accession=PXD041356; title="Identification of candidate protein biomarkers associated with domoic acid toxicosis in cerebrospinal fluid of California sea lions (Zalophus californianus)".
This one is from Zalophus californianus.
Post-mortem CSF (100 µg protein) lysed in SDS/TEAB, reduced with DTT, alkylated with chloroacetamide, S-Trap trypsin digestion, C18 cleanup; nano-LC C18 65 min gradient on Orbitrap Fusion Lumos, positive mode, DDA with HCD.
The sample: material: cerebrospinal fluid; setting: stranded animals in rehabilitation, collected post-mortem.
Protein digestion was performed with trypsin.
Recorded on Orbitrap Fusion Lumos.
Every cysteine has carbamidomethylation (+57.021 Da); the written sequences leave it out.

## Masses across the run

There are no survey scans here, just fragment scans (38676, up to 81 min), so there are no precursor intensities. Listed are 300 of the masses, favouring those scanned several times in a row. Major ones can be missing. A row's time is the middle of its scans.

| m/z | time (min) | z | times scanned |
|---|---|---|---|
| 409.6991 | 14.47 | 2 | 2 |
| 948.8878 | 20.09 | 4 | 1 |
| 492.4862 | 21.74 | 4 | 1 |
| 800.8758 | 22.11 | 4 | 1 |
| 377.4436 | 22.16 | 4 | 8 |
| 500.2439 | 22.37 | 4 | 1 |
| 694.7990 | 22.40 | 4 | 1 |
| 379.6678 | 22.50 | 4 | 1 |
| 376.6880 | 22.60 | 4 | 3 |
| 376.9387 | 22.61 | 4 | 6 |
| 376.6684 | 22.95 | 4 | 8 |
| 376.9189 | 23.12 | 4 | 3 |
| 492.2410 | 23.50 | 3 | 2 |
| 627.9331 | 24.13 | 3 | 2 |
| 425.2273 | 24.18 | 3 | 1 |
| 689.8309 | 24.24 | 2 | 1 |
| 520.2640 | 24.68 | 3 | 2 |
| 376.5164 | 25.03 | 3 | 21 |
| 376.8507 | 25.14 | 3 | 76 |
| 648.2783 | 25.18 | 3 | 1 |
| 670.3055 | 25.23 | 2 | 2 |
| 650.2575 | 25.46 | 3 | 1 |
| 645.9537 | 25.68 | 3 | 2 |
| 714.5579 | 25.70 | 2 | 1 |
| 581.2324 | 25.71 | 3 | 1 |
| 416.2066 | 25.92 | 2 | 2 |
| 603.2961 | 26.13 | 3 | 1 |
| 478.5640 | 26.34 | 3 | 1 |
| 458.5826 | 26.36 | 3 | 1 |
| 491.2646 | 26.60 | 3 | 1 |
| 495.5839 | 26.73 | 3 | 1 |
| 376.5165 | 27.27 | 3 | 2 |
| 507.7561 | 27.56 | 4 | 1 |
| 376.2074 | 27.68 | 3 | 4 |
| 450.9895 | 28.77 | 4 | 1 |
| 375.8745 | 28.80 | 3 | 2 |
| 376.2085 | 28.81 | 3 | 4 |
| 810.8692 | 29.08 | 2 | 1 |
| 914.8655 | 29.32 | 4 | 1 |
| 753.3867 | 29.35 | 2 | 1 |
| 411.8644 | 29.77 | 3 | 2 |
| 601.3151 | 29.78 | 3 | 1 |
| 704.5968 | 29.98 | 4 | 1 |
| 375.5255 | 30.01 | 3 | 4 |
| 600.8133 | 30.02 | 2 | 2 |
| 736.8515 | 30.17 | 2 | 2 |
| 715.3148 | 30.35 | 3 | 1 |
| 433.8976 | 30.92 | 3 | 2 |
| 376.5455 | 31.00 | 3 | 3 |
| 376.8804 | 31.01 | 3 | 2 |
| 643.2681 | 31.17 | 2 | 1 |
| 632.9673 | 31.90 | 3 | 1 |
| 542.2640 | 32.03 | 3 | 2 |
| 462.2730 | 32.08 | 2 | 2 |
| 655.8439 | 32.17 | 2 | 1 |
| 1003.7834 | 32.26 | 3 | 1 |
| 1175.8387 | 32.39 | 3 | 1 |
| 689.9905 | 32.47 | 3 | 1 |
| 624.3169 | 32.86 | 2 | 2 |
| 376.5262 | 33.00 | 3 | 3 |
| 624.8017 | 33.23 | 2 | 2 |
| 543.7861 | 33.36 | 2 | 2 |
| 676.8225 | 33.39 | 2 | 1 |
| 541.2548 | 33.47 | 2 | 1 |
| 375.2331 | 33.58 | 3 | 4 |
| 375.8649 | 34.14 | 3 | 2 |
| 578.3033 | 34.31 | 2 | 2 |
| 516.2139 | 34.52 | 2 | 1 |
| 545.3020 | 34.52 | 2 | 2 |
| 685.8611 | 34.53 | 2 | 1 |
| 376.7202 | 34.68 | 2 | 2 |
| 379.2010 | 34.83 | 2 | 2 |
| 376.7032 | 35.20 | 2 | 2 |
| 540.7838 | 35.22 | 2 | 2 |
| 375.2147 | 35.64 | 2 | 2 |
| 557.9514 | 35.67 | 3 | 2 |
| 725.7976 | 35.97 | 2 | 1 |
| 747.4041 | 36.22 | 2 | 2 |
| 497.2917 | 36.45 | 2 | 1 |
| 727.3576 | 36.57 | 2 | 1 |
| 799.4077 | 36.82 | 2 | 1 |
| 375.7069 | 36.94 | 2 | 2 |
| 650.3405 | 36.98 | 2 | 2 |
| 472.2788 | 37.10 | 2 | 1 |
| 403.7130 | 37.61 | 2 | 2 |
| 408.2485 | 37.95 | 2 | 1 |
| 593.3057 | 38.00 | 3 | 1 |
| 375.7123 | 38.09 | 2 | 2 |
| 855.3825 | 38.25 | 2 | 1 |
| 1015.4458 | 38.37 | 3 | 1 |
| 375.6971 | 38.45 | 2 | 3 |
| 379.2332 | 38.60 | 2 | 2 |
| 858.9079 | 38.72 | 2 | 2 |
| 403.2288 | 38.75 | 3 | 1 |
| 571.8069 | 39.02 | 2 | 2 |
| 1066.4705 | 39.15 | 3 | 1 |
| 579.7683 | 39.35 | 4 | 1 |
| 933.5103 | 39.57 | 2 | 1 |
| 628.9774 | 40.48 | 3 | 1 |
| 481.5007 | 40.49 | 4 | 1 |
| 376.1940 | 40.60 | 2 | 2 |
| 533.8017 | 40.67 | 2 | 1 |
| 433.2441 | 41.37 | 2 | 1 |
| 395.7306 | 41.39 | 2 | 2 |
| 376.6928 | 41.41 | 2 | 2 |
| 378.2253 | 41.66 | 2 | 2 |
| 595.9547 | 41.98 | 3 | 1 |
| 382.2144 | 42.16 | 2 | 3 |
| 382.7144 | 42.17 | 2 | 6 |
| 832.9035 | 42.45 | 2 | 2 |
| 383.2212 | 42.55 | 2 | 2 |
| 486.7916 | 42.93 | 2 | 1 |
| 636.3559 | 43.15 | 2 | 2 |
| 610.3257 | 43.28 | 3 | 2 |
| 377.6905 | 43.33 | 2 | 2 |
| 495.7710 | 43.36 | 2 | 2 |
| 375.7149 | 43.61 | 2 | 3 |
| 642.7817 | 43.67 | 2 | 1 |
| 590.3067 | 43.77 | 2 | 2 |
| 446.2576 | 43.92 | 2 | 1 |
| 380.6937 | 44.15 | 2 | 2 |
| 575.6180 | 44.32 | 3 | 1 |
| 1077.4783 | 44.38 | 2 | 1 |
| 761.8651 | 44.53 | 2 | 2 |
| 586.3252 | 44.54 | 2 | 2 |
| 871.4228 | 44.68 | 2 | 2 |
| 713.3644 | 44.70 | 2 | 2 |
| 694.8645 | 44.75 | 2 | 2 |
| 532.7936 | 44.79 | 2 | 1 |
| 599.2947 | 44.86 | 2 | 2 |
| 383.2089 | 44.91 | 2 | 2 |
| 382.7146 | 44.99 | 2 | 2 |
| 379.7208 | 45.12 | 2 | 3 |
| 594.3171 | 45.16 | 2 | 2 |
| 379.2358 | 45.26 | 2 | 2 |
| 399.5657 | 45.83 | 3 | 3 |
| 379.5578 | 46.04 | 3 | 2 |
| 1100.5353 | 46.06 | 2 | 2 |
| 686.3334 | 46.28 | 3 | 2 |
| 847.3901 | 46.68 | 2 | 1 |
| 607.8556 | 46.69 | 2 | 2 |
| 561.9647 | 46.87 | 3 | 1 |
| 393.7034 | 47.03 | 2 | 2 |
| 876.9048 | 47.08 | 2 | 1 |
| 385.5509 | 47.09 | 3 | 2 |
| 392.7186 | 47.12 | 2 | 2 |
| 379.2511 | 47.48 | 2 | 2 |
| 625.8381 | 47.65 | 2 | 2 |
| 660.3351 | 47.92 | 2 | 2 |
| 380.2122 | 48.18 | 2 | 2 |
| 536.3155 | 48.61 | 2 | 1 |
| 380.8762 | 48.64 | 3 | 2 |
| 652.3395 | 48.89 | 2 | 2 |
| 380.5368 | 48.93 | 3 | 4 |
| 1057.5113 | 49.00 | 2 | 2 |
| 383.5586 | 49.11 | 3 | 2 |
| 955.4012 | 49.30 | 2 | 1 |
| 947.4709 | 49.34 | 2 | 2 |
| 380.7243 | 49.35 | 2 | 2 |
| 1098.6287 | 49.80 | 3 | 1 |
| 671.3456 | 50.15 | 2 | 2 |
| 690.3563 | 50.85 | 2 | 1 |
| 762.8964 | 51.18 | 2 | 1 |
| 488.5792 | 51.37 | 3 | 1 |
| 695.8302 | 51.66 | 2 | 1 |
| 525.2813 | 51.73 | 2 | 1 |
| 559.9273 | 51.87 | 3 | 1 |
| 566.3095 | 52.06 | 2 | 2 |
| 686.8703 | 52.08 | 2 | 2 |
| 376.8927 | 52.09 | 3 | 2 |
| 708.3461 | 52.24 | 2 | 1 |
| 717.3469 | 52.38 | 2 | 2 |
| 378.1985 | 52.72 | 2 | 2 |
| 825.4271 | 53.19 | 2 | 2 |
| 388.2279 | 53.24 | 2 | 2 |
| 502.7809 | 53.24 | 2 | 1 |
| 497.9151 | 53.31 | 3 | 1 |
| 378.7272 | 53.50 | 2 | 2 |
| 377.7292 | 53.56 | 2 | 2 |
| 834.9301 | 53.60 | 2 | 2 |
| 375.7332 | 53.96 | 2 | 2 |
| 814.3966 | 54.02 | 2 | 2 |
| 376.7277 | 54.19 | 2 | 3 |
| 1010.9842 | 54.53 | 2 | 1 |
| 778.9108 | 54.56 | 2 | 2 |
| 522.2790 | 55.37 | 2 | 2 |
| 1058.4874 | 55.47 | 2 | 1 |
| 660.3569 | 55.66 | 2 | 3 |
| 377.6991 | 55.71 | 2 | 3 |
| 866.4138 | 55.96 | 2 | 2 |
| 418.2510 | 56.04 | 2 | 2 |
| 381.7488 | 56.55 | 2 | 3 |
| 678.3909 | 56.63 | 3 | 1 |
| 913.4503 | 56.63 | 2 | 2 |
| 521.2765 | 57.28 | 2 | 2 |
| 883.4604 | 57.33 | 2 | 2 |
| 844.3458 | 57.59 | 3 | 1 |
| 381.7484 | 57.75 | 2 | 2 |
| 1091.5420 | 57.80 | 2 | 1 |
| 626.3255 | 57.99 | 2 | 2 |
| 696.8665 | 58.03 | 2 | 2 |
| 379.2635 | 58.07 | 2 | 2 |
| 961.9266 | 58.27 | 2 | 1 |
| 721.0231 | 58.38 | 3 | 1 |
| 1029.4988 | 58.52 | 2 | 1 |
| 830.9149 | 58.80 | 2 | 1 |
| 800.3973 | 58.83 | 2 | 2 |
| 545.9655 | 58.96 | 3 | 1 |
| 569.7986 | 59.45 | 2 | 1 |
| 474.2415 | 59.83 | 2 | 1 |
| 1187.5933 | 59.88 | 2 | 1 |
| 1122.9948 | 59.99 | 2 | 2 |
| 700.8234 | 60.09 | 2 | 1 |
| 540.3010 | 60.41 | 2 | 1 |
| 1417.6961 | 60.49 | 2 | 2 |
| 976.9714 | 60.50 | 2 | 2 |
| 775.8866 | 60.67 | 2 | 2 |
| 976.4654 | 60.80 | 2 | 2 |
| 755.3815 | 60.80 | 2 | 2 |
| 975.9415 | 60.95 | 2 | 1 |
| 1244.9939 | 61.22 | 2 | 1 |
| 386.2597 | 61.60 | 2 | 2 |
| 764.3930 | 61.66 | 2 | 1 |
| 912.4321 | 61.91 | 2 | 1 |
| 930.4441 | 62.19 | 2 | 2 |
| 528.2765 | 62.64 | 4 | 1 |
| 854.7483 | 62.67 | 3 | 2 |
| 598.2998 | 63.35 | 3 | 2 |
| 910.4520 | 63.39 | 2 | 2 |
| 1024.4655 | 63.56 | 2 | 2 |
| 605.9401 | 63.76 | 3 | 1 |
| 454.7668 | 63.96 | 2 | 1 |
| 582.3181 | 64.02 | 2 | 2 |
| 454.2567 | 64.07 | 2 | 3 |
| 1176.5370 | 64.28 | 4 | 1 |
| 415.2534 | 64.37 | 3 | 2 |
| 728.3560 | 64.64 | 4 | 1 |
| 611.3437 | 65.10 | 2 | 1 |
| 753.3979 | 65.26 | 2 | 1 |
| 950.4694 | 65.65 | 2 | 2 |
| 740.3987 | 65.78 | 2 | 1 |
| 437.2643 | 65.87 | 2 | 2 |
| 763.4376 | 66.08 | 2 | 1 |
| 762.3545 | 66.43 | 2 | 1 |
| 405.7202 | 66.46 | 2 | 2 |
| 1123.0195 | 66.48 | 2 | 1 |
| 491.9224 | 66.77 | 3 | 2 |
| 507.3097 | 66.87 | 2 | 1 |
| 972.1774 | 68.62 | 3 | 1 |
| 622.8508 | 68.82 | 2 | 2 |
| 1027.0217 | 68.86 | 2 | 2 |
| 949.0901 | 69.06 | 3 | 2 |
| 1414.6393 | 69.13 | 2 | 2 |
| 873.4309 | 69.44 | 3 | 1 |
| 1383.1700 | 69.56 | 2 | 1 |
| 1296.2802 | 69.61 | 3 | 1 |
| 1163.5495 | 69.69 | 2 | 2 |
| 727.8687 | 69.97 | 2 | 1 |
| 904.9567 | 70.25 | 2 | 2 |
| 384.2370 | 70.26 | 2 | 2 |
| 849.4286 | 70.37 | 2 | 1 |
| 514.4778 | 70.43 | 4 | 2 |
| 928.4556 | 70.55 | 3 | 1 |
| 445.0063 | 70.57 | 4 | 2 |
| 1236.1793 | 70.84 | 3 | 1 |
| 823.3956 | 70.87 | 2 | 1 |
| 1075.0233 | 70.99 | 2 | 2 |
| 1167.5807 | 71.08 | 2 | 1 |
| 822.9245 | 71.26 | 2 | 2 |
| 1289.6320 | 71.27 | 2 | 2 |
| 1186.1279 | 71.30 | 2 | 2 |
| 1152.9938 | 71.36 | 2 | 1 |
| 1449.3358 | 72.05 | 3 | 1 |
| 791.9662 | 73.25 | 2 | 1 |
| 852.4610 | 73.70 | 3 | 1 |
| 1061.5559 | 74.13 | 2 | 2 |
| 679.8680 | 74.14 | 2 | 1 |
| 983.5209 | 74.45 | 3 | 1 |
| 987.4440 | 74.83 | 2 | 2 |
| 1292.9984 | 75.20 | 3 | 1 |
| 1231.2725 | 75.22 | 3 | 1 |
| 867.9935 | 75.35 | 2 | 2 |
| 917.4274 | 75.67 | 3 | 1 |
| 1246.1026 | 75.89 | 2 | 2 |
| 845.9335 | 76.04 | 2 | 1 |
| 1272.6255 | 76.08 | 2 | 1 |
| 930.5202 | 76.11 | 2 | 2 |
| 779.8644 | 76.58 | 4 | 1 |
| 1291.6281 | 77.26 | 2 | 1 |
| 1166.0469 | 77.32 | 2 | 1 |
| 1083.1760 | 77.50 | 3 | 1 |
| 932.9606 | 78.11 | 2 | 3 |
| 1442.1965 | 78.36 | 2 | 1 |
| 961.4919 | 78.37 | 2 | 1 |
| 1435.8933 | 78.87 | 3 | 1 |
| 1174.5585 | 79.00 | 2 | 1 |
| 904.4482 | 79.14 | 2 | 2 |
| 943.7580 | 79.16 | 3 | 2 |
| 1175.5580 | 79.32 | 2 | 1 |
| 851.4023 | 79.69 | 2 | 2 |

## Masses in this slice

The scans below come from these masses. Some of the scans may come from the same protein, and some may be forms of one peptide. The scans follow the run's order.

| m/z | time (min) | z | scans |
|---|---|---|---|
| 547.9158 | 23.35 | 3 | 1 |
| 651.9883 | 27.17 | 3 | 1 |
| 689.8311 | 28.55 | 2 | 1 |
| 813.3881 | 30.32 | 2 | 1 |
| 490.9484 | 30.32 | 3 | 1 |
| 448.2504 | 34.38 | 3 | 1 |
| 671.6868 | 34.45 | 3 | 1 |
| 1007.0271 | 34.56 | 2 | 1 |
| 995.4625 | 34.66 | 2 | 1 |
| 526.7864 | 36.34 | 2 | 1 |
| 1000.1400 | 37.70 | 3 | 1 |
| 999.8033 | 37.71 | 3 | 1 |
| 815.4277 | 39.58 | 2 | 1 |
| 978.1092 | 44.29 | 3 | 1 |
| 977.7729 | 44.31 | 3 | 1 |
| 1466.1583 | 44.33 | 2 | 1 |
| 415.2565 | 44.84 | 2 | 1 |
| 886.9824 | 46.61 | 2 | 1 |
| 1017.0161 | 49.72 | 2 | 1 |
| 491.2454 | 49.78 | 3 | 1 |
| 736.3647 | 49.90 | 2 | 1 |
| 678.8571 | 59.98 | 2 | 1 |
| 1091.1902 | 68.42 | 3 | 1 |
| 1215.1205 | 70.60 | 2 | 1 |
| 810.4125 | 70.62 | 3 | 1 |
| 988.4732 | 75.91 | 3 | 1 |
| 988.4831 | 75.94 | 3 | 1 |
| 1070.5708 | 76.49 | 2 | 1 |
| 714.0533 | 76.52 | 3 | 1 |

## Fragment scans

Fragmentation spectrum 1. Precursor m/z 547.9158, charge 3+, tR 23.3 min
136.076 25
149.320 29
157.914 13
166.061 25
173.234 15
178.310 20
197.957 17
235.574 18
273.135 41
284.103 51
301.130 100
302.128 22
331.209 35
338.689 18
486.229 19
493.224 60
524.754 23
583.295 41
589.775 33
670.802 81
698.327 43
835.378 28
Assignments:
m/z 331.21: y3
m/z 583.30: y5
m/z 698.33: y6
m/z 835.38: y7
m/z 524.75: y10 2+
m/z 670.80: y12 2+
m/z 493.22: y13 3+
m/z 301.13: b2
m/z 273.14: a2
m/z 136.08: Y immonium
Possible peptides: {"YHYEAAAHDHDGVR isolated at M+1": "90%"}

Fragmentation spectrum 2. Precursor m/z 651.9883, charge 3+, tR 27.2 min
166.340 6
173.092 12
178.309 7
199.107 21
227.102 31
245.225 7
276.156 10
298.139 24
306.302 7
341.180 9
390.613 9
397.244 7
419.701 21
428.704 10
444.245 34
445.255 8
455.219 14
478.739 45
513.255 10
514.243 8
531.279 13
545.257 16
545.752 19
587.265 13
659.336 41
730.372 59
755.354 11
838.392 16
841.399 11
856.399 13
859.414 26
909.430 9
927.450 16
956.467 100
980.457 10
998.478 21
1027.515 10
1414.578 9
Assignments:
m/z 276.16: y2
m/z 444.25: y4
m/z 531.28: y5
m/z 659.34: y7
m/z 730.37: y8
m/z 859.41: y9
m/z 956.47: y10
m/z 478.74: y10 2+
m/z 1027.52: y11
m/z 587.27: b5
m/z 755.35: b7
m/z 856.40: b8
m/z 428.70: b8 2+
m/z 927.45: b9
m/z 998.48: b10
m/z 514.24: y5-NH3
m/z 841.40: y9-H2O
m/z 838.39: b8-H2O
m/z 419.70: b8-H2O 2+
m/z 909.43: b9-H2O
m/z 455.22: b9-H2O 2+
m/z 980.46: b10-H2O
m/z 173.09: a2
m/z 199.11: int(EP-CO)
m/z 227.10: int(EP)
m/z 298.14: int(EPA)
m/z 341.18: int(PATA)
Possible peptides: {"AEKEEPATAAPEAGASPAEK": "99%"}

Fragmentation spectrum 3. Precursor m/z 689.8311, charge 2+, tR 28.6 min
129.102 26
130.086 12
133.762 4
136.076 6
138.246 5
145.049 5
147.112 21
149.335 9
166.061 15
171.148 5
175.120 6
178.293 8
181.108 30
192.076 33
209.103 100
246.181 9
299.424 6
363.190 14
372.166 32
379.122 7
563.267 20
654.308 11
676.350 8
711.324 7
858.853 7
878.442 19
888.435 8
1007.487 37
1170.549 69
Assignments:
m/z 147.11: y1
m/z 363.19: y3
m/z 563.27: y5
m/z 676.35: y6
m/z 878.44: y8
m/z 1007.49: y9
m/z 1170.55: y10
m/z 654.31: y11 2+
m/z 209.10: b2
m/z 372.17: b3
m/z 129.10: y1-H2O
m/z 130.09: y1-NH3
m/z 181.11: a2
m/z 136.08: Y immonium
Possible peptides: {"AHYETTLAESEK": "99%"}

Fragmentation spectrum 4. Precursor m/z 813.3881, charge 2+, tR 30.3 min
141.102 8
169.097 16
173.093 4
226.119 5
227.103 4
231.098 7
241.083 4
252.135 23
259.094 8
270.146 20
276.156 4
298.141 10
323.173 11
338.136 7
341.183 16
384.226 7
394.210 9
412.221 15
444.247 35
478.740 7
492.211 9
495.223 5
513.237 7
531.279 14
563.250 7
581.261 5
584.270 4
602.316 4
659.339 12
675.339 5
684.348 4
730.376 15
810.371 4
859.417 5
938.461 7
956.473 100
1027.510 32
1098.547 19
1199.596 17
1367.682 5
Compared with scan 2, this peptide measures about 328.18 Da lighter. The peaks in common include that scan's y4, y5, y7, y8, y9, y10, y10 2+ and y11.
Assignments:
m/z 276.16: y2
m/z 444.25: y4
m/z 531.28: y5
m/z 602.32: y6
m/z 659.34: y7
m/z 730.38: y8
m/z 859.42: y9
m/z 956.47: y10
m/z 478.74: y10 2+
m/z 1027.51: y11
m/z 1098.55: y12
m/z 1199.60: y13
m/z 1367.68: y15
m/z 684.35: y15 2+
m/z 259.09: b2
m/z 938.46: y10-H2O
m/z 675.34: y15-H2O 2+
m/z 241.08: b2-H2O
m/z 338.14: b3-H2O
m/z 581.26: b6-H2O
m/z 231.10: a2
m/z 141.10: int(PA-CO)
m/z 169.10: int(PA)
m/z 173.09: int(AT)
m/z 227.10: int(EP)
m/z 252.14: int(PAT-H2O)
m/z 270.15: int(PAT)
m/z 298.14: int(EPA)
m/z 341.18: int(PATA)
m/z 412.22: int(PATAA)
Possible peptides: {"EEPATAAPEAGASPAEK": "99%"}

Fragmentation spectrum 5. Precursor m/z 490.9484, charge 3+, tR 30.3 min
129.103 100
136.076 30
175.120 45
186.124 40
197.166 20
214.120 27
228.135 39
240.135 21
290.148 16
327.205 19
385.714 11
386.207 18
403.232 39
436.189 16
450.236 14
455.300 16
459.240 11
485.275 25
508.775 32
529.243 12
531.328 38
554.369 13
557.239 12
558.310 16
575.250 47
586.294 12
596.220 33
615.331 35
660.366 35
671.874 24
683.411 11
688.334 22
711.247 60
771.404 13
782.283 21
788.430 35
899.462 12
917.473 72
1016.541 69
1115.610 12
Assignments:
m/z 175.12: y1
m/z 290.15: y2
m/z 403.23: y3
m/z 531.33: y4
m/z 660.37: y5
m/z 788.43: y6
m/z 917.47: y7
m/z 459.24: y7 2+
m/z 1016.54: y8
m/z 508.78: y8 2+
m/z 1115.61: y9
m/z 558.31: y9 2+
m/z 615.33: y10 2+
m/z 671.87: y11 2+
m/z 455.30: b4
m/z 554.37: b5
m/z 683.41: b6
m/z 386.21: y3-NH3
m/z 771.40: y6-NH3
m/z 385.71: y6-H2O 2+
m/z 899.46: y7-H2O
m/z 450.24: y7-H2O 2+
m/z 485.28: parent-NH3 3+
m/z 186.12: int(NV-CO)
m/z 214.12: int(NV)
m/z 228.14: int(LN)
m/z 327.21: int(LNV)
Possible peptides: {"KLNVVEQEKIDR": "99%"}

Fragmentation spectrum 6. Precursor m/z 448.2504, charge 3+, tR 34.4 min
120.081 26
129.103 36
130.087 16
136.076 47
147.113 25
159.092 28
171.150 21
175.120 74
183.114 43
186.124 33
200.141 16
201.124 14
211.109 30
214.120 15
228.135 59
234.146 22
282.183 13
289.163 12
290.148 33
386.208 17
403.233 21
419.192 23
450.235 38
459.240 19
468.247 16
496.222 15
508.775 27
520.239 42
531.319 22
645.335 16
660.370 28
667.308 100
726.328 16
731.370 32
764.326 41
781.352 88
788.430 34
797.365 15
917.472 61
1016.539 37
Against scan 5, this peptide measures about 128.09 Da lighter. Recurring here: scan 5's y2, y3, y5, y6, y7, y7 2+, y8 and y8 2+.
Assignments:
m/z 175.12: y1
m/z 290.15: y2
m/z 403.23: y3
m/z 660.37: y5
m/z 788.43: y6
m/z 917.47: y7
m/z 459.24: y7 2+
m/z 1016.54: y8
m/z 508.78: y8 2+
m/z 228.14: b2
m/z 386.21: y3-NH3
m/z 450.24: y7-H2O 2+
m/z 211.11: b2-NH3
m/z 200.14: a2
m/z 186.12: int(NV-CO)
m/z 214.12: int(NV)
Possible peptides: {"LNVVEQEKIDR": "99%"}
Probable second peptide in the scan: INFTEDR, charge 2, m/z 447.72; its peaks: y3 419.19, y4 520.24, y5 667.31, y6 781.35

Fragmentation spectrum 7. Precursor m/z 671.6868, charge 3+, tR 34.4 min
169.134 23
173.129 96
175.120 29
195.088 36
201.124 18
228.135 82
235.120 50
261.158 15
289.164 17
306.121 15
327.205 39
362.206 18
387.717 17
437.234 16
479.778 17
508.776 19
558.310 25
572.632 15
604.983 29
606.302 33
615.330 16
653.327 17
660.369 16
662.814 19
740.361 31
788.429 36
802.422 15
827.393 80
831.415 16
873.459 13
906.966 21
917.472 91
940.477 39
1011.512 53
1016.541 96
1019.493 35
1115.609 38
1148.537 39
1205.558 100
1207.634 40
Assignments:
m/z 261.16: y2
m/z 362.21: y3
m/z 653.33: y5
m/z 740.36: y6
m/z 827.39: y7
m/z 940.48: y8
m/z 1011.51: y9
m/z 1207.63: y11
m/z 572.63: y15 3+
m/z 906.97: y16 2+
m/z 604.98: y16 3+
m/z 201.12: b2
m/z 173.13: a2
m/z 606.30: int(PHENK)
Possible peptides: {"SLPHENKPVALSSYQTNK": "99%"}

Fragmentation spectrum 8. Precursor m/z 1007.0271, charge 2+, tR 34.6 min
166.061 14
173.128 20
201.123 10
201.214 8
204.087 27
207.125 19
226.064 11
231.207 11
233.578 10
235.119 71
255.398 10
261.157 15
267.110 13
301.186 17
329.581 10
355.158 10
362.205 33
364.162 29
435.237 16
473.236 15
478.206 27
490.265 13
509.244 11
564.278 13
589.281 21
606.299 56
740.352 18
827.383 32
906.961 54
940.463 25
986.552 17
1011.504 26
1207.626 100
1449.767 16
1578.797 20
Same neutral mass as scan 7, in a different charge state and at about the same time. Recurring here: that scan's y2, y3, y6, y7, y8, y9, y11 and y16 2+.
Assignments:
m/z 261.16: y2
m/z 362.21: y3
m/z 490.27: y4
m/z 740.35: y6
m/z 827.38: y7
m/z 940.46: y8
m/z 1011.50: y9
m/z 1207.63: y11
m/z 1449.77: y13
m/z 1578.80: y14
m/z 906.96: y16 2+
m/z 201.12: b2
m/z 435.24: b4
m/z 564.28: b5
m/z 473.24: y4-NH3
m/z 173.13: a2
m/z 207.13: int(PH-CO)
m/z 235.12: int(PH)
m/z 267.11: int(HE)
m/z 364.16: int(PHE)
m/z 478.21: int(PHEN)
m/z 509.24: int(HENK)
m/z 606.30: int(PHENK)
Possible peptides: {"SLPHENKPVALSSYQTNK": "99%"}

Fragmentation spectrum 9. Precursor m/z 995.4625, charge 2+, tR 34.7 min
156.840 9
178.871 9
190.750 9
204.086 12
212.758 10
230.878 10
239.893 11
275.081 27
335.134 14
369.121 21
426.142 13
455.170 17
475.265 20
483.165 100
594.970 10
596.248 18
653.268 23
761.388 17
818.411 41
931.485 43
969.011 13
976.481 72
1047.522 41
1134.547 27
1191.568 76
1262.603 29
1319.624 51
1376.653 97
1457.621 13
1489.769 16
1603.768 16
Assignments:
m/z 475.27: y5
m/z 761.39: y9
m/z 818.41: y10
m/z 976.48: y12
m/z 1047.52: y13
m/z 1134.55: y14
m/z 1191.57: y15
m/z 1262.60: y16
m/z 1319.62: y17
m/z 1376.65: y18
m/z 1603.77: y21
m/z 369.12: b3-H2O
m/z 426.14: b4-H2O
m/z 483.17: b5-H2O
m/z 596.25: b6-H2O
m/z 653.27: b7-H2O
m/z 275.08: int(CGG)
Possible peptides: {"EPCGGLGGAGSAGTGGGTASGGVR": "90%"}

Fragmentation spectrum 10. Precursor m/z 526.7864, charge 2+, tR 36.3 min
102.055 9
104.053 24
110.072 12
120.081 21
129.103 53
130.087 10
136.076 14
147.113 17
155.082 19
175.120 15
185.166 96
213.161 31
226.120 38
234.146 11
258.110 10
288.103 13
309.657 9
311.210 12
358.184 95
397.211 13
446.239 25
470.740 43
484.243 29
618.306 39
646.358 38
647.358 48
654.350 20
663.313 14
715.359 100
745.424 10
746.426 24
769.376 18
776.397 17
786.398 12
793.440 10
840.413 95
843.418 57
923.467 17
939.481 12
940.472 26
Assignments:
m/z 147.11: y1
m/z 234.15: y2
m/z 397.21: y3
m/z 484.24: y4
m/z 654.35: y6
m/z 769.38: y7
m/z 840.41: y8
m/z 939.48: y9
m/z 213.16: b2
m/z 129.10: y1-H2O
m/z 130.09: y1-NH3
m/z 185.17: a2
m/z 258.11: int(ADA)
m/z 136.08: Y immonium
Possible peptides: {"LVADAVSYSK": "99%"}
Probable second peptide in the scan: IPGAPPASMGR, charge 2, m/z 527.28; its peaks: y1 175.12, y6 618.31, y7 715.36, y8 786.40, y9 843.42, y10 940.47

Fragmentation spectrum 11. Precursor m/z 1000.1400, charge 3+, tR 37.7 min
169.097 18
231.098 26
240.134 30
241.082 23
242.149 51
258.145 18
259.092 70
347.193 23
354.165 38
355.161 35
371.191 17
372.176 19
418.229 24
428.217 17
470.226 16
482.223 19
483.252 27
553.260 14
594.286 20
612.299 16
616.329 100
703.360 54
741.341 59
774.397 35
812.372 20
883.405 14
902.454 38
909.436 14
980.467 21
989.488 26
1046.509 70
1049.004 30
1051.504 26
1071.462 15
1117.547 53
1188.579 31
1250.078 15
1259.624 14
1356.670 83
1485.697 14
Assignments:
m/z 347.19: y3
m/z 418.23: y4
m/z 616.33: y6
m/z 703.36: y7
m/z 774.40: y8
m/z 902.45: y10
m/z 989.49: y11
m/z 1046.51: y12
m/z 1117.55: y13
m/z 1188.58: y14
m/z 1259.62: y15
m/z 1356.67: y16
m/z 1049.00: y23 2+
m/z 259.09: b2
m/z 372.18: b3
m/z 258.15: y2-H2O
m/z 241.08: b2-H2O
m/z 354.17: b3-H2O
m/z 482.22: b4-H2O
m/z 553.26: b5-H2O
m/z 231.10: a2
m/z 169.10: int(AP)
m/z 240.13: int(APA)
m/z 242.15: int(LQ)
m/z 355.16: int(PAAD)
m/z 371.19: int(ELQ)
m/z 470.23: int(PTAAE)
m/z 483.25: int(PAADK)
m/z 612.30: int(PAADKE)
Possible peptides: {"EELQAN[Deamidated]GSAPAADKEEPAAAGSGAASPTAAEK isolated at M+1": "90%"}

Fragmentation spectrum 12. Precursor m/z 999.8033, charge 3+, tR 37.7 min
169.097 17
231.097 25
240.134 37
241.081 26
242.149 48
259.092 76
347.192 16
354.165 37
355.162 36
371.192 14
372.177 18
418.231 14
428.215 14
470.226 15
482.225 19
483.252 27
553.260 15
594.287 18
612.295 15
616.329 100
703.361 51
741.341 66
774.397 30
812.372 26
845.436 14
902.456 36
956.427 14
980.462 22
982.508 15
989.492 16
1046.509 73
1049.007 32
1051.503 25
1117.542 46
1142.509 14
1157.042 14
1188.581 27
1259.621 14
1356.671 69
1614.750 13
Assignments:
m/z 347.19: y3
m/z 418.23: y4
m/z 616.33: y6
m/z 703.36: y7
m/z 774.40: y8
m/z 845.44: y9
m/z 902.46: y10
m/z 989.49: y11
m/z 1046.51: y12
m/z 1117.54: y13
m/z 1188.58: y14
m/z 1259.62: y15
m/z 1356.67: y16
m/z 1614.75: y18
m/z 1049.01: y23 2+
m/z 259.09: b2
m/z 372.18: b3
m/z 241.08: b2-H2O
m/z 354.17: b3-H2O
m/z 482.23: b4-H2O
m/z 553.26: b5-H2O
m/z 231.10: a2
m/z 169.10: int(AP)
m/z 240.13: int(APA)
m/z 242.15: int(LQ)
m/z 355.16: int(PAAD)
m/z 371.19: int(ELQ)
m/z 428.22: int(LQAN[Deamidated])
m/z 470.23: int(PTAAE)
m/z 483.25: int(PAADK)
m/z 612.30: int(PAADKE)
Possible peptides: {"EELQAN[Deamidated]GSAPAADKEEPAAAGSGAASPTAAEK": "90%"}

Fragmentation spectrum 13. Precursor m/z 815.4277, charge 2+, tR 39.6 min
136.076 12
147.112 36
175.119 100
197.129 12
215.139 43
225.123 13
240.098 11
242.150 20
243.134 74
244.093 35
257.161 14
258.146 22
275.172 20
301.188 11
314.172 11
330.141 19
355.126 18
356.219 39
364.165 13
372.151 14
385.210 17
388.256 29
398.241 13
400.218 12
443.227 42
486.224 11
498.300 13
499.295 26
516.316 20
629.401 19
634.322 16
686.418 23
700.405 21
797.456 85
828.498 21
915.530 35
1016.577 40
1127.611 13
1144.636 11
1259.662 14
Assignments:
m/z 147.11: y1
m/z 275.17: y2
m/z 388.26: y3
m/z 516.32: y4
m/z 629.40: y5
m/z 828.50: y7
m/z 915.53: y8
m/z 1016.58: y9
m/z 1144.64: y10
m/z 1259.66: y11
m/z 243.13: b2
m/z 486.22: b4
m/z 257.16: y2-H2O
m/z 258.15: y2-NH3
m/z 1127.61: y10-NH3
m/z 225.12: b2-H2O
m/z 215.14: a2
m/z 242.15: int(QL)
m/z 244.09: int(QD)
m/z 372.15: int(QDQ)
m/z 400.22: int(SAQL)
Possible peptides: {"LEQDQTSAQLQLQK": "99%"}

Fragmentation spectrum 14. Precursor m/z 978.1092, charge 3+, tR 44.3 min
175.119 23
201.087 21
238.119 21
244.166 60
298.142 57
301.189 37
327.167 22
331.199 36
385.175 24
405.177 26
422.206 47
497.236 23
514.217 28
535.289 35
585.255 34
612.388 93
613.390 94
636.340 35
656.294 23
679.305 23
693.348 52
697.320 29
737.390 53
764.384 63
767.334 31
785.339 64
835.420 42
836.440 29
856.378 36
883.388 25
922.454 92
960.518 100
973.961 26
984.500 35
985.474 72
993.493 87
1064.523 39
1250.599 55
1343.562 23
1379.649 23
Assignments:
m/z 244.17: y2
m/z 331.20: y3
m/z 693.35: y7
m/z 764.38: y8
m/z 835.42: y9
m/z 922.45: y10
m/z 993.49: y11
m/z 1064.52: y12
m/z 1250.60: y14
m/z 1379.65: y15
m/z 973.96: y22 2+
m/z 201.09: b2
m/z 298.14: b3
m/z 585.26: b6
m/z 785.34: b8
m/z 856.38: b9
m/z 767.33: b8-H2O
m/z 327.17: int(PSAA)
m/z 385.18: int(PAES)
m/z 497.24: int(PGSPSA)
m/z 514.22: int(PAESE)
Possible peptides: {"EAPAESEAAEPGSPSAAEGEAASAASSTSSPK isolated at M+1": "99%"}

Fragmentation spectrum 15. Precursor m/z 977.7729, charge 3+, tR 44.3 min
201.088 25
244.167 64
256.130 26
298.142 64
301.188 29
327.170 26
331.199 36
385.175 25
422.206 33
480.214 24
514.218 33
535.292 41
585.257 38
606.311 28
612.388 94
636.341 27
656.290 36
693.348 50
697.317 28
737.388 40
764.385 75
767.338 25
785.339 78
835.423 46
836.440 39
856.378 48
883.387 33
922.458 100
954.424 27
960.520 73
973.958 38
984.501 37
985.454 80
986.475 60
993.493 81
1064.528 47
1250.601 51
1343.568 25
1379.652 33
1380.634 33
Assignments:
m/z 244.17: y2
m/z 331.20: y3
m/z 606.31: y6
m/z 693.35: y7
m/z 764.39: y8
m/z 835.42: y9
m/z 922.46: y10
m/z 993.49: y11
m/z 1064.53: y12
m/z 1250.60: y14
m/z 1379.65: y15
m/z 973.96: y22 2+
m/z 201.09: b2
m/z 298.14: b3
m/z 585.26: b6
m/z 785.34: b8
m/z 856.38: b9
m/z 480.21: b5-H2O
m/z 767.34: b8-H2O
m/z 256.13: int(PSA)
m/z 327.17: int(PSAA)
m/z 385.18: int(PAES)
m/z 514.22: int(PAESE)
Possible peptides: {"EAPAESEAAEPGSPSAAEGEAASAASSTSSPK": "99%"}

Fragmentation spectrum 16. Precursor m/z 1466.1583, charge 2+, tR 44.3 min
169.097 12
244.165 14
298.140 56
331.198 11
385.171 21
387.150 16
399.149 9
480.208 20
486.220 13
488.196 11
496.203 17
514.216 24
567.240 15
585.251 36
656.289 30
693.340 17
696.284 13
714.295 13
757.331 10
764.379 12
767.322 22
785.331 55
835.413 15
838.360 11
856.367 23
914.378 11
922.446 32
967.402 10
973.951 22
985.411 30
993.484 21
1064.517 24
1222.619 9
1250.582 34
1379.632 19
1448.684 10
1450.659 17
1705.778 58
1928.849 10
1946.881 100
The same neutral mass as scan 15, at another charge and at about the same time. Recurring here: scan 15's y8, y9, y10, y11, y12, y14, y15 and y22 2+.
Assignments:
m/z 244.17: y2
m/z 331.20: y3
m/z 693.34: y7
m/z 764.38: y8
m/z 835.41: y9
m/z 922.45: y10
m/z 993.48: y11
m/z 1064.52: y12
m/z 1250.58: y14
m/z 1379.63: y15
m/z 1450.66: y16
m/z 1705.78: y19
m/z 1946.88: y22
m/z 973.95: y22 2+
m/z 298.14: b3
m/z 585.25: b6
m/z 714.30: b7
m/z 785.33: b8
m/z 856.37: b9
m/z 985.41: b10
m/z 480.21: b5-H2O
m/z 567.24: b6-H2O
m/z 696.28: b7-H2O
m/z 767.32: b8-H2O
m/z 838.36: b9-H2O
m/z 967.40: b10-H2O
m/z 757.33: a8
m/z 169.10: int(AP)
m/z 385.17: int(PAES)
m/z 387.15: int(AEGE)
m/z 514.22: int(PAESE)
Possible peptides: {"EAPAESEAAEPGSPSAAEGEAASAASSTSSPK": "99%"}

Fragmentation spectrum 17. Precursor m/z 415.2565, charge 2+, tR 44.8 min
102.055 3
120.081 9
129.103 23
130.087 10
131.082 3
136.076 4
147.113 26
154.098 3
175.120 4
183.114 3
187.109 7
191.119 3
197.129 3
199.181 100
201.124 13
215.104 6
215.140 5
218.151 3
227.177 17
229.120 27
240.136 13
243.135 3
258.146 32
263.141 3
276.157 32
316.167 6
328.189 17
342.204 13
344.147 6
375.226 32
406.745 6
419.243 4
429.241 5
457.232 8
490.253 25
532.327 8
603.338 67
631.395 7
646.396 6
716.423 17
Assignments:
m/z 147.11: y1
m/z 276.16: y2
m/z 375.23: y3
m/z 490.25: y4
m/z 603.34: y5
m/z 716.42: y6
m/z 227.18: b2
m/z 129.10: y1-H2O
m/z 130.09: y1-NH3
m/z 258.15: y2-H2O
m/z 199.18: a2
m/z 406.75: parent-NH3 2+
m/z 187.11: int(DV-CO)
m/z 201.12: int(LD-CO)
m/z 215.10: int(DV)
m/z 229.12: int(LD)
m/z 328.19: int(LDV)
m/z 342.20: int(ILD)
m/z 344.15: int(DVE)
m/z 457.23: int(LDVE)
m/z 102.06: E immonium
Possible peptides: {"LILDVEK": "90%"}

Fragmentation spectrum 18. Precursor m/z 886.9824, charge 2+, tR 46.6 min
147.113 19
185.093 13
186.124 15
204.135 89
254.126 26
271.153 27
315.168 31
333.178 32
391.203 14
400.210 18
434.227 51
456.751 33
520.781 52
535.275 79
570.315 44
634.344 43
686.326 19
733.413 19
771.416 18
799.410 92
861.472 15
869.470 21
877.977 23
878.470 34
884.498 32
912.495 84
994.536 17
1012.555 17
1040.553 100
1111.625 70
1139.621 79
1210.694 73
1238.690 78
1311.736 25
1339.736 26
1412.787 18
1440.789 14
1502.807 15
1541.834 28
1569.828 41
Assignments:
m/z 147.11: y1
m/z 204.14: y2
m/z 333.18: y3
m/z 434.23: y4
m/z 535.28: y5
m/z 634.34: y6
m/z 733.41: y7
m/z 861.47: y8
m/z 1502.81: y15
m/z 271.15: b2
m/z 686.33: b7
m/z 799.41: b8
m/z 400.21: b8 2+
m/z 912.50: b9
m/z 456.75: b9 2+
m/z 1040.55: b10
m/z 520.78: b10 2+
m/z 1139.62: b11
m/z 570.32: b11 2+
m/z 1238.69: b12
m/z 1339.74: b13
m/z 1440.79: b14
m/z 1569.83: b15
m/z 186.12: y2-H2O
m/z 315.17: y3-H2O
m/z 254.13: b2-NH3
m/z 391.20: b8-H2O 2+
m/z 771.42: a8
m/z 884.50: a9
m/z 1012.56: a10
m/z 1111.63: a11
m/z 1210.69: a12
m/z 1311.74: a13
m/z 1412.79: a14
m/z 1541.83: a15
m/z 877.98: parent-H2O 2+
m/z 878.47: parent-NH3 2+
m/z 185.09: int(PS)
Possible peptides: {"NRPSSGSLIQVVTTEGK": "99%"}

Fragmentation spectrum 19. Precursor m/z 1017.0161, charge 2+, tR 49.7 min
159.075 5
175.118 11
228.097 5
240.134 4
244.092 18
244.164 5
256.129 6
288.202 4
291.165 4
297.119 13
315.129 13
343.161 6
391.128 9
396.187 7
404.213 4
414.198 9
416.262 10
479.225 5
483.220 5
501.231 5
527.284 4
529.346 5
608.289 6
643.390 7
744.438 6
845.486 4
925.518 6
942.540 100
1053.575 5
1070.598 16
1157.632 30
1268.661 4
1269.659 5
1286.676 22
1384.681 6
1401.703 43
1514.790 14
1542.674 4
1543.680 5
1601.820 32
Assignments:
m/z 175.12: y1
m/z 288.20: y2
m/z 416.26: y3
m/z 529.35: y4
m/z 643.39: y5
m/z 744.44: y6
m/z 845.49: y7
m/z 942.54: y8
m/z 1070.60: y9
m/z 1157.63: y10
m/z 1286.68: y11
m/z 1401.70: y12
m/z 1514.79: y13
m/z 1601.82: y14
m/z 159.08: b2
m/z 925.52: y8-NH3
m/z 1053.58: y9-NH3
m/z 527.28: y9-NH3 2+
m/z 1268.66: y11-H2O
m/z 1269.66: y11-NH3
m/z 1384.68: y12-NH3
m/z 228.10: b3-H2O
m/z 315.13: b4-H2O
m/z 414.20: b5-H2O
m/z 501.23: b6-H2O
Possible peptides: {"ASSSVSIDESQPTTNIQIR": "99%"}

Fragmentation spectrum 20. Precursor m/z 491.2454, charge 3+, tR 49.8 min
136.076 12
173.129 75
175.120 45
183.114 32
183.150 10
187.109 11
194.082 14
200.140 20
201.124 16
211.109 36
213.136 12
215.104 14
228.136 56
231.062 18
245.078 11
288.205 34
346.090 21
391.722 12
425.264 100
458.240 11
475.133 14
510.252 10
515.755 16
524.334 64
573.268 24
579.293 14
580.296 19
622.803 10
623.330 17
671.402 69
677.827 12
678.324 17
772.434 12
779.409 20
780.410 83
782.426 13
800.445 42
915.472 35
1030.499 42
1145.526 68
Assignments:
m/z 175.12: y1
m/z 288.21: y2
m/z 425.26: y3
m/z 213.14: y3 2+
m/z 524.33: y4
m/z 671.40: y5
m/z 800.45: y6
m/z 915.47: y7
m/z 458.24: y7 2+
m/z 1030.50: y8
m/z 515.76: y8 2+
m/z 1145.53: y9
m/z 573.27: y9 2+
m/z 622.80: y10 2+
m/z 228.14: b2
m/z 391.72: y6-H2O 2+
m/z 677.83: y11-H2O 2+
m/z 678.32: y11-NH3 2+
m/z 211.11: b2-NH3
m/z 200.14: a2
m/z 187.11: int(VD-CO)
m/z 215.10: int(VD)
m/z 231.06: int(DD)
m/z 245.08: int(DE)
m/z 346.09: int(DDD)
m/z 475.13: int(DDDE)
Possible peptides: {"VQVDDDEFVHLR": "99%"}

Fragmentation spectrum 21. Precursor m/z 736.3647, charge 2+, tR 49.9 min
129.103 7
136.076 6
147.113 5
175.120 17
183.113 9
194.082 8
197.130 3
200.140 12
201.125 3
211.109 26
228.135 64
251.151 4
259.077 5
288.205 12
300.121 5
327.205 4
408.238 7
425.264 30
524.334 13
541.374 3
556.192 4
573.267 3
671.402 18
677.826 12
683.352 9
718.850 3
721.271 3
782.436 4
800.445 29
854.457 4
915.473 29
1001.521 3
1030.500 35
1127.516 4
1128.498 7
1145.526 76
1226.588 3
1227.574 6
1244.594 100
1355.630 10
The same neutral mass as scan 20, at another charge and at about the same time. The peaks in common include scan 20's y3, y4, y5, y6, y7, y8, y9 and y9 2+.
Assignments:
m/z 175.12: y1
m/z 288.21: y2
m/z 425.26: y3
m/z 524.33: y4
m/z 671.40: y5
m/z 800.45: y6
m/z 915.47: y7
m/z 1030.50: y8
m/z 1145.53: y9
m/z 573.27: y9 2+
m/z 1244.59: y10
m/z 228.14: b2
m/z 327.21: b3
m/z 408.24: y3-NH3
m/z 782.44: y6-H2O
m/z 1127.52: y9-H2O
m/z 1128.50: y9-NH3
m/z 1226.59: y10-H2O
m/z 1227.57: y10-NH3
m/z 1355.63: y11-NH3
m/z 677.83: y11-H2O 2+
m/z 211.11: b2-NH3
m/z 200.14: a2
m/z 251.15: int(HL)
Possible peptides: {"VQVDDDEFVHLR": "99%"}

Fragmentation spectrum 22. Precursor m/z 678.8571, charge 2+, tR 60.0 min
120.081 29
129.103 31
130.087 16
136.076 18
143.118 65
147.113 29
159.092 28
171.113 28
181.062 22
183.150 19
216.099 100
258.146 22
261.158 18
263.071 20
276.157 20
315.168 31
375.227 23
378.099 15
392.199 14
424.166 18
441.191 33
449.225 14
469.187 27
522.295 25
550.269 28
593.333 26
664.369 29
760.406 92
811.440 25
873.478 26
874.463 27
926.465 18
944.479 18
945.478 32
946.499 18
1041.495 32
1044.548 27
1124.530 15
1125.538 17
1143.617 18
Assignments: nothing assigned
Possible peptides: no peptide assigned

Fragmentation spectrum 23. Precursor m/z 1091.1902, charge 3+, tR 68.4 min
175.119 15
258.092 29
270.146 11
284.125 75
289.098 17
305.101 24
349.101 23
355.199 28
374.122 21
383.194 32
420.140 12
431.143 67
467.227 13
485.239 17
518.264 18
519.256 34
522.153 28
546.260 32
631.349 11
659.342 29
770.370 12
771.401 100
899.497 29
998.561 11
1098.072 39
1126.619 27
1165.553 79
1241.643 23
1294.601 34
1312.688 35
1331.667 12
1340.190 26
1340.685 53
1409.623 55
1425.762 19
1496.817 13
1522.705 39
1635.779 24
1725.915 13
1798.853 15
Assignments:
m/z 175.12: y1
m/z 771.40: y6
m/z 899.50: y7
m/z 998.56: y8
m/z 1126.62: y9
m/z 1241.64: y10
m/z 1312.69: y11
m/z 1425.76: y12
m/z 1496.82: y13
m/z 1725.92: y15
m/z 1098.07: y20 2+
m/z 1340.19: y25 2+
m/z 305.10: b2
m/z 522.15: b4
m/z 1331.67: y25-NH3 2+
m/z 270.15: int(APT)
m/z 289.10: int(CGA)
m/z 349.10: int(MCG)
m/z 420.14: int(MCGA)
m/z 485.24: int(PTASQ)
m/z 1340.69: y25 2+ 13C
Possible peptides: {"[Acetyl]-MMCGAPTASQPATAETQAIADQVKPQLEER": "90%"}

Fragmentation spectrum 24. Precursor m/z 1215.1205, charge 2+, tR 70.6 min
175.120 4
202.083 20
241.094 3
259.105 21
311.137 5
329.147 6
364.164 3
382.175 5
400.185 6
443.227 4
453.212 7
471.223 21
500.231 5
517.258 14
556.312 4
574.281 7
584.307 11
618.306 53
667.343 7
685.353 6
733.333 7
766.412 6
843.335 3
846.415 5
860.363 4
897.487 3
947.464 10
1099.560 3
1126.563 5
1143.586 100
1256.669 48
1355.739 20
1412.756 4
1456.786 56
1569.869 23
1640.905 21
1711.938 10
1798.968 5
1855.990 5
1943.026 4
Assignments:
m/z 175.12: y1
m/z 517.26: y4
m/z 618.31: y5
m/z 733.33: y6
m/z 846.42: y7
m/z 947.46: y8
m/z 1143.59: y10
m/z 1256.67: y11
m/z 1355.74: y12
m/z 1456.79: y13
m/z 1569.87: y14
m/z 1640.91: y15
m/z 1711.94: y16
m/z 1798.97: y17
m/z 1855.99: y18
m/z 1943.03: y19
m/z 202.08: b2
m/z 259.11: b3
m/z 860.36: b10
m/z 500.23: y4-NH3
m/z 1126.56: y10-NH3
m/z 241.09: b3-H2O
m/z 843.34: b10-NH3
m/z 329.15: int(PSGS)
m/z 400.19: int(PSGSA)
m/z 471.22: int(PSGSAA)
Possible peptides: {"NSGMPSGSAAITVLPVTLDTPMNR": "99%"}

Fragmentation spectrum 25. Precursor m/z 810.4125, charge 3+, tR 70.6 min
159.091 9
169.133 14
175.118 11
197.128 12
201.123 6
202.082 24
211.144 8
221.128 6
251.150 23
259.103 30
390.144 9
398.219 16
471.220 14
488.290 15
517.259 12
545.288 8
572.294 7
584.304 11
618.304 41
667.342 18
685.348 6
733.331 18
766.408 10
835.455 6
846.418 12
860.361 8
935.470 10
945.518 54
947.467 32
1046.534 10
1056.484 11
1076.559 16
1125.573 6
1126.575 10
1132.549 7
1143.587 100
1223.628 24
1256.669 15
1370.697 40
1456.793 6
Same neutral mass as scan 24, at another charge and at about the same time. Shared peaks include that scan's y4, y5, y6, y7, y8, y10, y11 and y13.
Assignments:
m/z 175.12: y1
m/z 517.26: y4
m/z 618.30: y5
m/z 733.33: y6
m/z 846.42: y7
m/z 947.47: y8
m/z 1046.53: y9
m/z 1143.59: y10
m/z 572.29: y10 2+
m/z 1256.67: y11
m/z 1456.79: y13
m/z 202.08: b2
m/z 259.10: b3
m/z 390.14: b4
m/z 860.36: b10
m/z 1125.57: y10-H2O
m/z 1126.58: y10-NH3
m/z 1056.48: b12-H2O
m/z 169.13: int(PV-CO)
m/z 197.13: int(PV)
m/z 201.12: int(TV)
m/z 211.14: int(LP)
m/z 471.22: int(PSGSAA)
Possible peptides: {"NSGMPSGSAAITVLPVTLDTPMNR": "99%"}

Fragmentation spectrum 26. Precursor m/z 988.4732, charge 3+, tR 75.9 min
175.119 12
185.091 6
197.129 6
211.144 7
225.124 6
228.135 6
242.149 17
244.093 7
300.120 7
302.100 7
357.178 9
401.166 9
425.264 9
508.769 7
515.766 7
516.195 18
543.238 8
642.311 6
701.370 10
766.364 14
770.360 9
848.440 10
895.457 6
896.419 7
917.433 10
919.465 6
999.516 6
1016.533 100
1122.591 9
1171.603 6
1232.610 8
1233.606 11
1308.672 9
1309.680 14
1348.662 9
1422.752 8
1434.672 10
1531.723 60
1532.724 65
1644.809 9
Assignments:
m/z 175.12: y1
m/z 425.26: y3
m/z 701.37: y5
m/z 848.44: y6
m/z 919.47: y7
m/z 1016.53: y8
m/z 508.77: y8 2+
m/z 1232.61: y10
m/z 1434.67: y12
m/z 1531.72: y13
m/z 766.36: y13 2+
m/z 1644.81: y14
m/z 242.15: b2
m/z 357.18: b3
m/z 543.24: b5
m/z 642.31: b6
m/z 770.36: b7
m/z 917.43: b8
m/z 999.52: y8-NH3
m/z 225.12: b2-NH3
m/z 185.09: int(PS)
m/z 211.14: int(LP)
m/z 228.14: int(VQ)
m/z 244.09: int(QD)
m/z 300.12: int(PSD)
m/z 302.10: int(DAD)
m/z 401.17: int(DADV)
m/z 516.20: int(PSDTD)
m/z 1233.61: y10 13C
m/z 1532.72: y13 13C
Possible peptides: {"LQDADVQFLASMLPSDTDPAFFEHLR": "90%"}

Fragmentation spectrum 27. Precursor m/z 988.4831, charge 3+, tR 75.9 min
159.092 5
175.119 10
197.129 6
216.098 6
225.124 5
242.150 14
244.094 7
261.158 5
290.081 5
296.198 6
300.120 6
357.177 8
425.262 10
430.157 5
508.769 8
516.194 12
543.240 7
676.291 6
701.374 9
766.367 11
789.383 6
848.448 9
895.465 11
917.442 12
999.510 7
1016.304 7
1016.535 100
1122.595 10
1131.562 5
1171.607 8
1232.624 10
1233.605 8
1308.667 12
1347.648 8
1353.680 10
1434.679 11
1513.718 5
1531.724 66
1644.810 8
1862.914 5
The same precursor as scan 26 and at about the same time. Recurring here: that scan's y6, y8, y8 2+, y10, y12, y13, y13 2+ and y14.
Assignments:
m/z 175.12: y1
m/z 425.26: y3
m/z 701.37: y5
m/z 848.45: y6
m/z 1016.54: y8
m/z 508.77: y8 2+
m/z 1131.56: y9
m/z 1232.62: y10
m/z 1347.65: y11
m/z 1434.68: y12
m/z 1531.72: y13
m/z 766.37: y13 2+
m/z 1644.81: y14
m/z 242.15: b2
m/z 357.18: b3
m/z 543.24: b5
m/z 917.44: b8
m/z 999.51: y8-NH3
m/z 1513.72: y13-H2O
m/z 225.12: b2-NH3
m/z 216.10: int(QD-CO)
m/z 244.09: int(QD)
m/z 261.16: int(FL)
m/z 300.12: int(PSD)
m/z 430.16: int(QDAD)
m/z 516.19: int(PSDTD)
Possible peptides: {"LQDADVQFLASMLPSDTDPAFFEHLR": "99%"}

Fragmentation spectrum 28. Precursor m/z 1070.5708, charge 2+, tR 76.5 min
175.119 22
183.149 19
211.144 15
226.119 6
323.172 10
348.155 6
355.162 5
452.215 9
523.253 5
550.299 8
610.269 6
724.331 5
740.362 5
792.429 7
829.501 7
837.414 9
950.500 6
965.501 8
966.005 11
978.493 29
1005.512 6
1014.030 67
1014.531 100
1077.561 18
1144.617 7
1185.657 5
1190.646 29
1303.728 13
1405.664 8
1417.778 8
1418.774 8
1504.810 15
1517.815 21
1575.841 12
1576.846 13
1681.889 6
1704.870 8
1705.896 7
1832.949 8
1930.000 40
Assignments:
m/z 175.12: y1
m/z 550.30: y4
m/z 792.43: y6
m/z 978.49: y8
m/z 1077.56: y9
m/z 1190.65: y10
m/z 1303.73: y11
m/z 1417.78: y12
m/z 1504.81: y13
m/z 1575.84: y14
m/z 1704.87: y15
m/z 1832.95: y17
m/z 1930.00: y18
m/z 965.50: y18 2+
m/z 1014.03: y19 2+
m/z 211.14: b2
m/z 837.41: b9
m/z 950.50: b10
m/z 1005.51: y19-NH3 2+
m/z 183.15: a2
m/z 226.12: int(PGA)
m/z 323.17: int(PPGA)
m/z 355.16: int(PGAE)
m/z 452.22: int(PPGAE)
m/z 523.25: int(PPGAEA)
m/z 966.01: y18 2+ 13C
m/z 1014.53: y19 2+ 13C
m/z 1418.77: y12 13C
m/z 1576.85: y14 13C
Possible peptides: {"IPPGAEASNILVGELEFLDR": "99%"}

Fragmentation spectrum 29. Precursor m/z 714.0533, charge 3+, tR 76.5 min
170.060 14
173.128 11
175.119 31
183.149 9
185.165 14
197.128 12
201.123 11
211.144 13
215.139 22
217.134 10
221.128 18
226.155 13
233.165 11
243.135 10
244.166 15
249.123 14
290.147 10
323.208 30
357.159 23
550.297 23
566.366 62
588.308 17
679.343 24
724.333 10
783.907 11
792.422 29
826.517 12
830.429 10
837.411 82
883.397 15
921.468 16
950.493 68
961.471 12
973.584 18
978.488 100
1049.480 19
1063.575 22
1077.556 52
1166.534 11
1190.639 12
The same neutral mass as scan 28, at another charge and at about the same time. The peaks in common include that scan's b9, b10, y1, y4, y6, y8, y9 and y10.
Assignments:
m/z 175.12: y1
m/z 290.15: y2
m/z 550.30: y4
m/z 679.34: y5
m/z 792.42: y6
m/z 921.47: y7
m/z 978.49: y8
m/z 1077.56: y9
m/z 1190.64: y10
m/z 211.14: b2
m/z 837.41: b9
m/z 950.49: b10
m/z 1063.58: b11
m/z 183.15: a2
m/z 215.14: int(EL-CO)
m/z 243.14: int(EL)
Possible peptides: {"IPPGAEASNILVGELEFLDR": "99%"}

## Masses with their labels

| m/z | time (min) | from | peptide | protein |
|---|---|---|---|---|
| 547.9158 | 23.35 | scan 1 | YHYEAAAHDHDGVR isolated at M+1 | HAPLN4 |
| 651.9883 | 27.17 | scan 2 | AEKEEPATAAPEAGASPAEK | MARCKS |
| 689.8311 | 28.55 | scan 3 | AHYETTLAESEK | DST |
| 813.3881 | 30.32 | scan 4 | EEPATAAPEAGASPAEK | MARCKS |
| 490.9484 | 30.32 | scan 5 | KLNVVEQEKIDR | ENO1 |
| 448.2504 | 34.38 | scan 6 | LNVVEQEKIDR | ENO1 |
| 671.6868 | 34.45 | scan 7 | SLPHENKPVALSSYQTNK | CSTB |
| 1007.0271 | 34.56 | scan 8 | SLPHENKPVALSSYQTNK | CSTB |
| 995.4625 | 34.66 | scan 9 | EPCGGLGGAGSAGTGGGTASGGVR | HAPLN4 |
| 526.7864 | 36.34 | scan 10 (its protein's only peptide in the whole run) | LVADAVSYSK | SLC20A2 (rests on one peptide) |
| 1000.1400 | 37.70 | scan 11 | EELQAN[Deamidated]GSAPAADKEEPAAAGSGAASPTAAEK isolated at M+1 | MARCKS |
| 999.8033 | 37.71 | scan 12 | EELQAN[Deamidated]GSAPAADKEEPAAAGSGAASPTAAEK | MARCKS |
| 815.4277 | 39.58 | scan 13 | LEQDQTSAQLQLQK | DST |
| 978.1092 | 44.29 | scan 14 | EAPAESEAAEPGSPSAAEGEAASAASSTSSPK isolated at M+1 | MARCKS |
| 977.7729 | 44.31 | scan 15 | EAPAESEAAEPGSPSAAEGEAASAASSTSSPK | MARCKS |
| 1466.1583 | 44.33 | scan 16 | EAPAESEAAEPGSPSAAEGEAASAASSTSSPK | MARCKS |
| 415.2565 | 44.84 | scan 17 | LILDVEK | - |
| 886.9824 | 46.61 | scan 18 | NRPSSGSLIQVVTTEGK | QDPR |
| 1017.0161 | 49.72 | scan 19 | ASSSVSIDESQPTTNIQIR | NSFL1C |
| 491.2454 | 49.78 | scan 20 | VQVDDDEFVHLR | CSTB |
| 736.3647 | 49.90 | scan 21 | VQVDDDEFVHLR | CSTB |
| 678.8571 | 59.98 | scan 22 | unlabelled | - |
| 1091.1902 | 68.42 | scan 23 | [Acetyl]-MMCGAPTASQPATAETQAIADQVKPQLEER | CSTB |
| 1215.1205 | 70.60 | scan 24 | NSGMPSGSAAITVLPVTLDTPMNR | QDPR |
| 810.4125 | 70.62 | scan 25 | NSGMPSGSAAITVLPVTLDTPMNR | QDPR |
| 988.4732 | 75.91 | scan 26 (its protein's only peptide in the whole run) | LQDADVQFLASMLPSDTDPAFFEHLR | NAPRT (rests on one peptide) |
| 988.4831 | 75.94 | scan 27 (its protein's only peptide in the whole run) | LQDADVQFLASMLPSDTDPAFFEHLR | NAPRT (rests on one peptide) |
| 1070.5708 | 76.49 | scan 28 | IPPGAEASNILVGELEFLDR | SLC4A10 |
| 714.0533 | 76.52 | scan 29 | IPPGAEASNILVGELEFLDR | SLC4A10 |

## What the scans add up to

- Scans 1 and 9: 2 peptides of Hyaluronan and proteoglycan link protein 4 (HAPLN4, A0A6J2C8C3). These scans cover residues 70-83 and 228-251 of its 398 residues.
- Scans 2, 4, 11, 12, 14, 15 and 16: 4 peptides of Myristoylated alanine-rich C-kinase substrate (MARCKS, A0A6J2DQA4). These scans cover residues 56-136 of its 333 residues.
- Scans 3 and 13: 2 peptides of Dystonin (DST, A0A6J2DR65). These scans cover residues 4105-4116 and 6066-6079 of its 7813 residues.
- Scans 5 and 6: 2 peptides of phosphopyruvate hydratase (ENO1, A0A6J2ENP1). These scans cover residues 81-92 of its 434 residues.
- Scans 7, 8, 20, 21 and 23: 3 peptides of Cystatin-B (CSTB, A0A6J2C2E8). These scans cover residues 1-30, 57-68 and 72-89 of its 98 residues.
- Scans 18, 24 and 25: 2 peptides of Dihydropteridine reductase (QDPR, A0A6J2DJW1). These scans cover residues 166-189 and 218-234 of its 242 residues.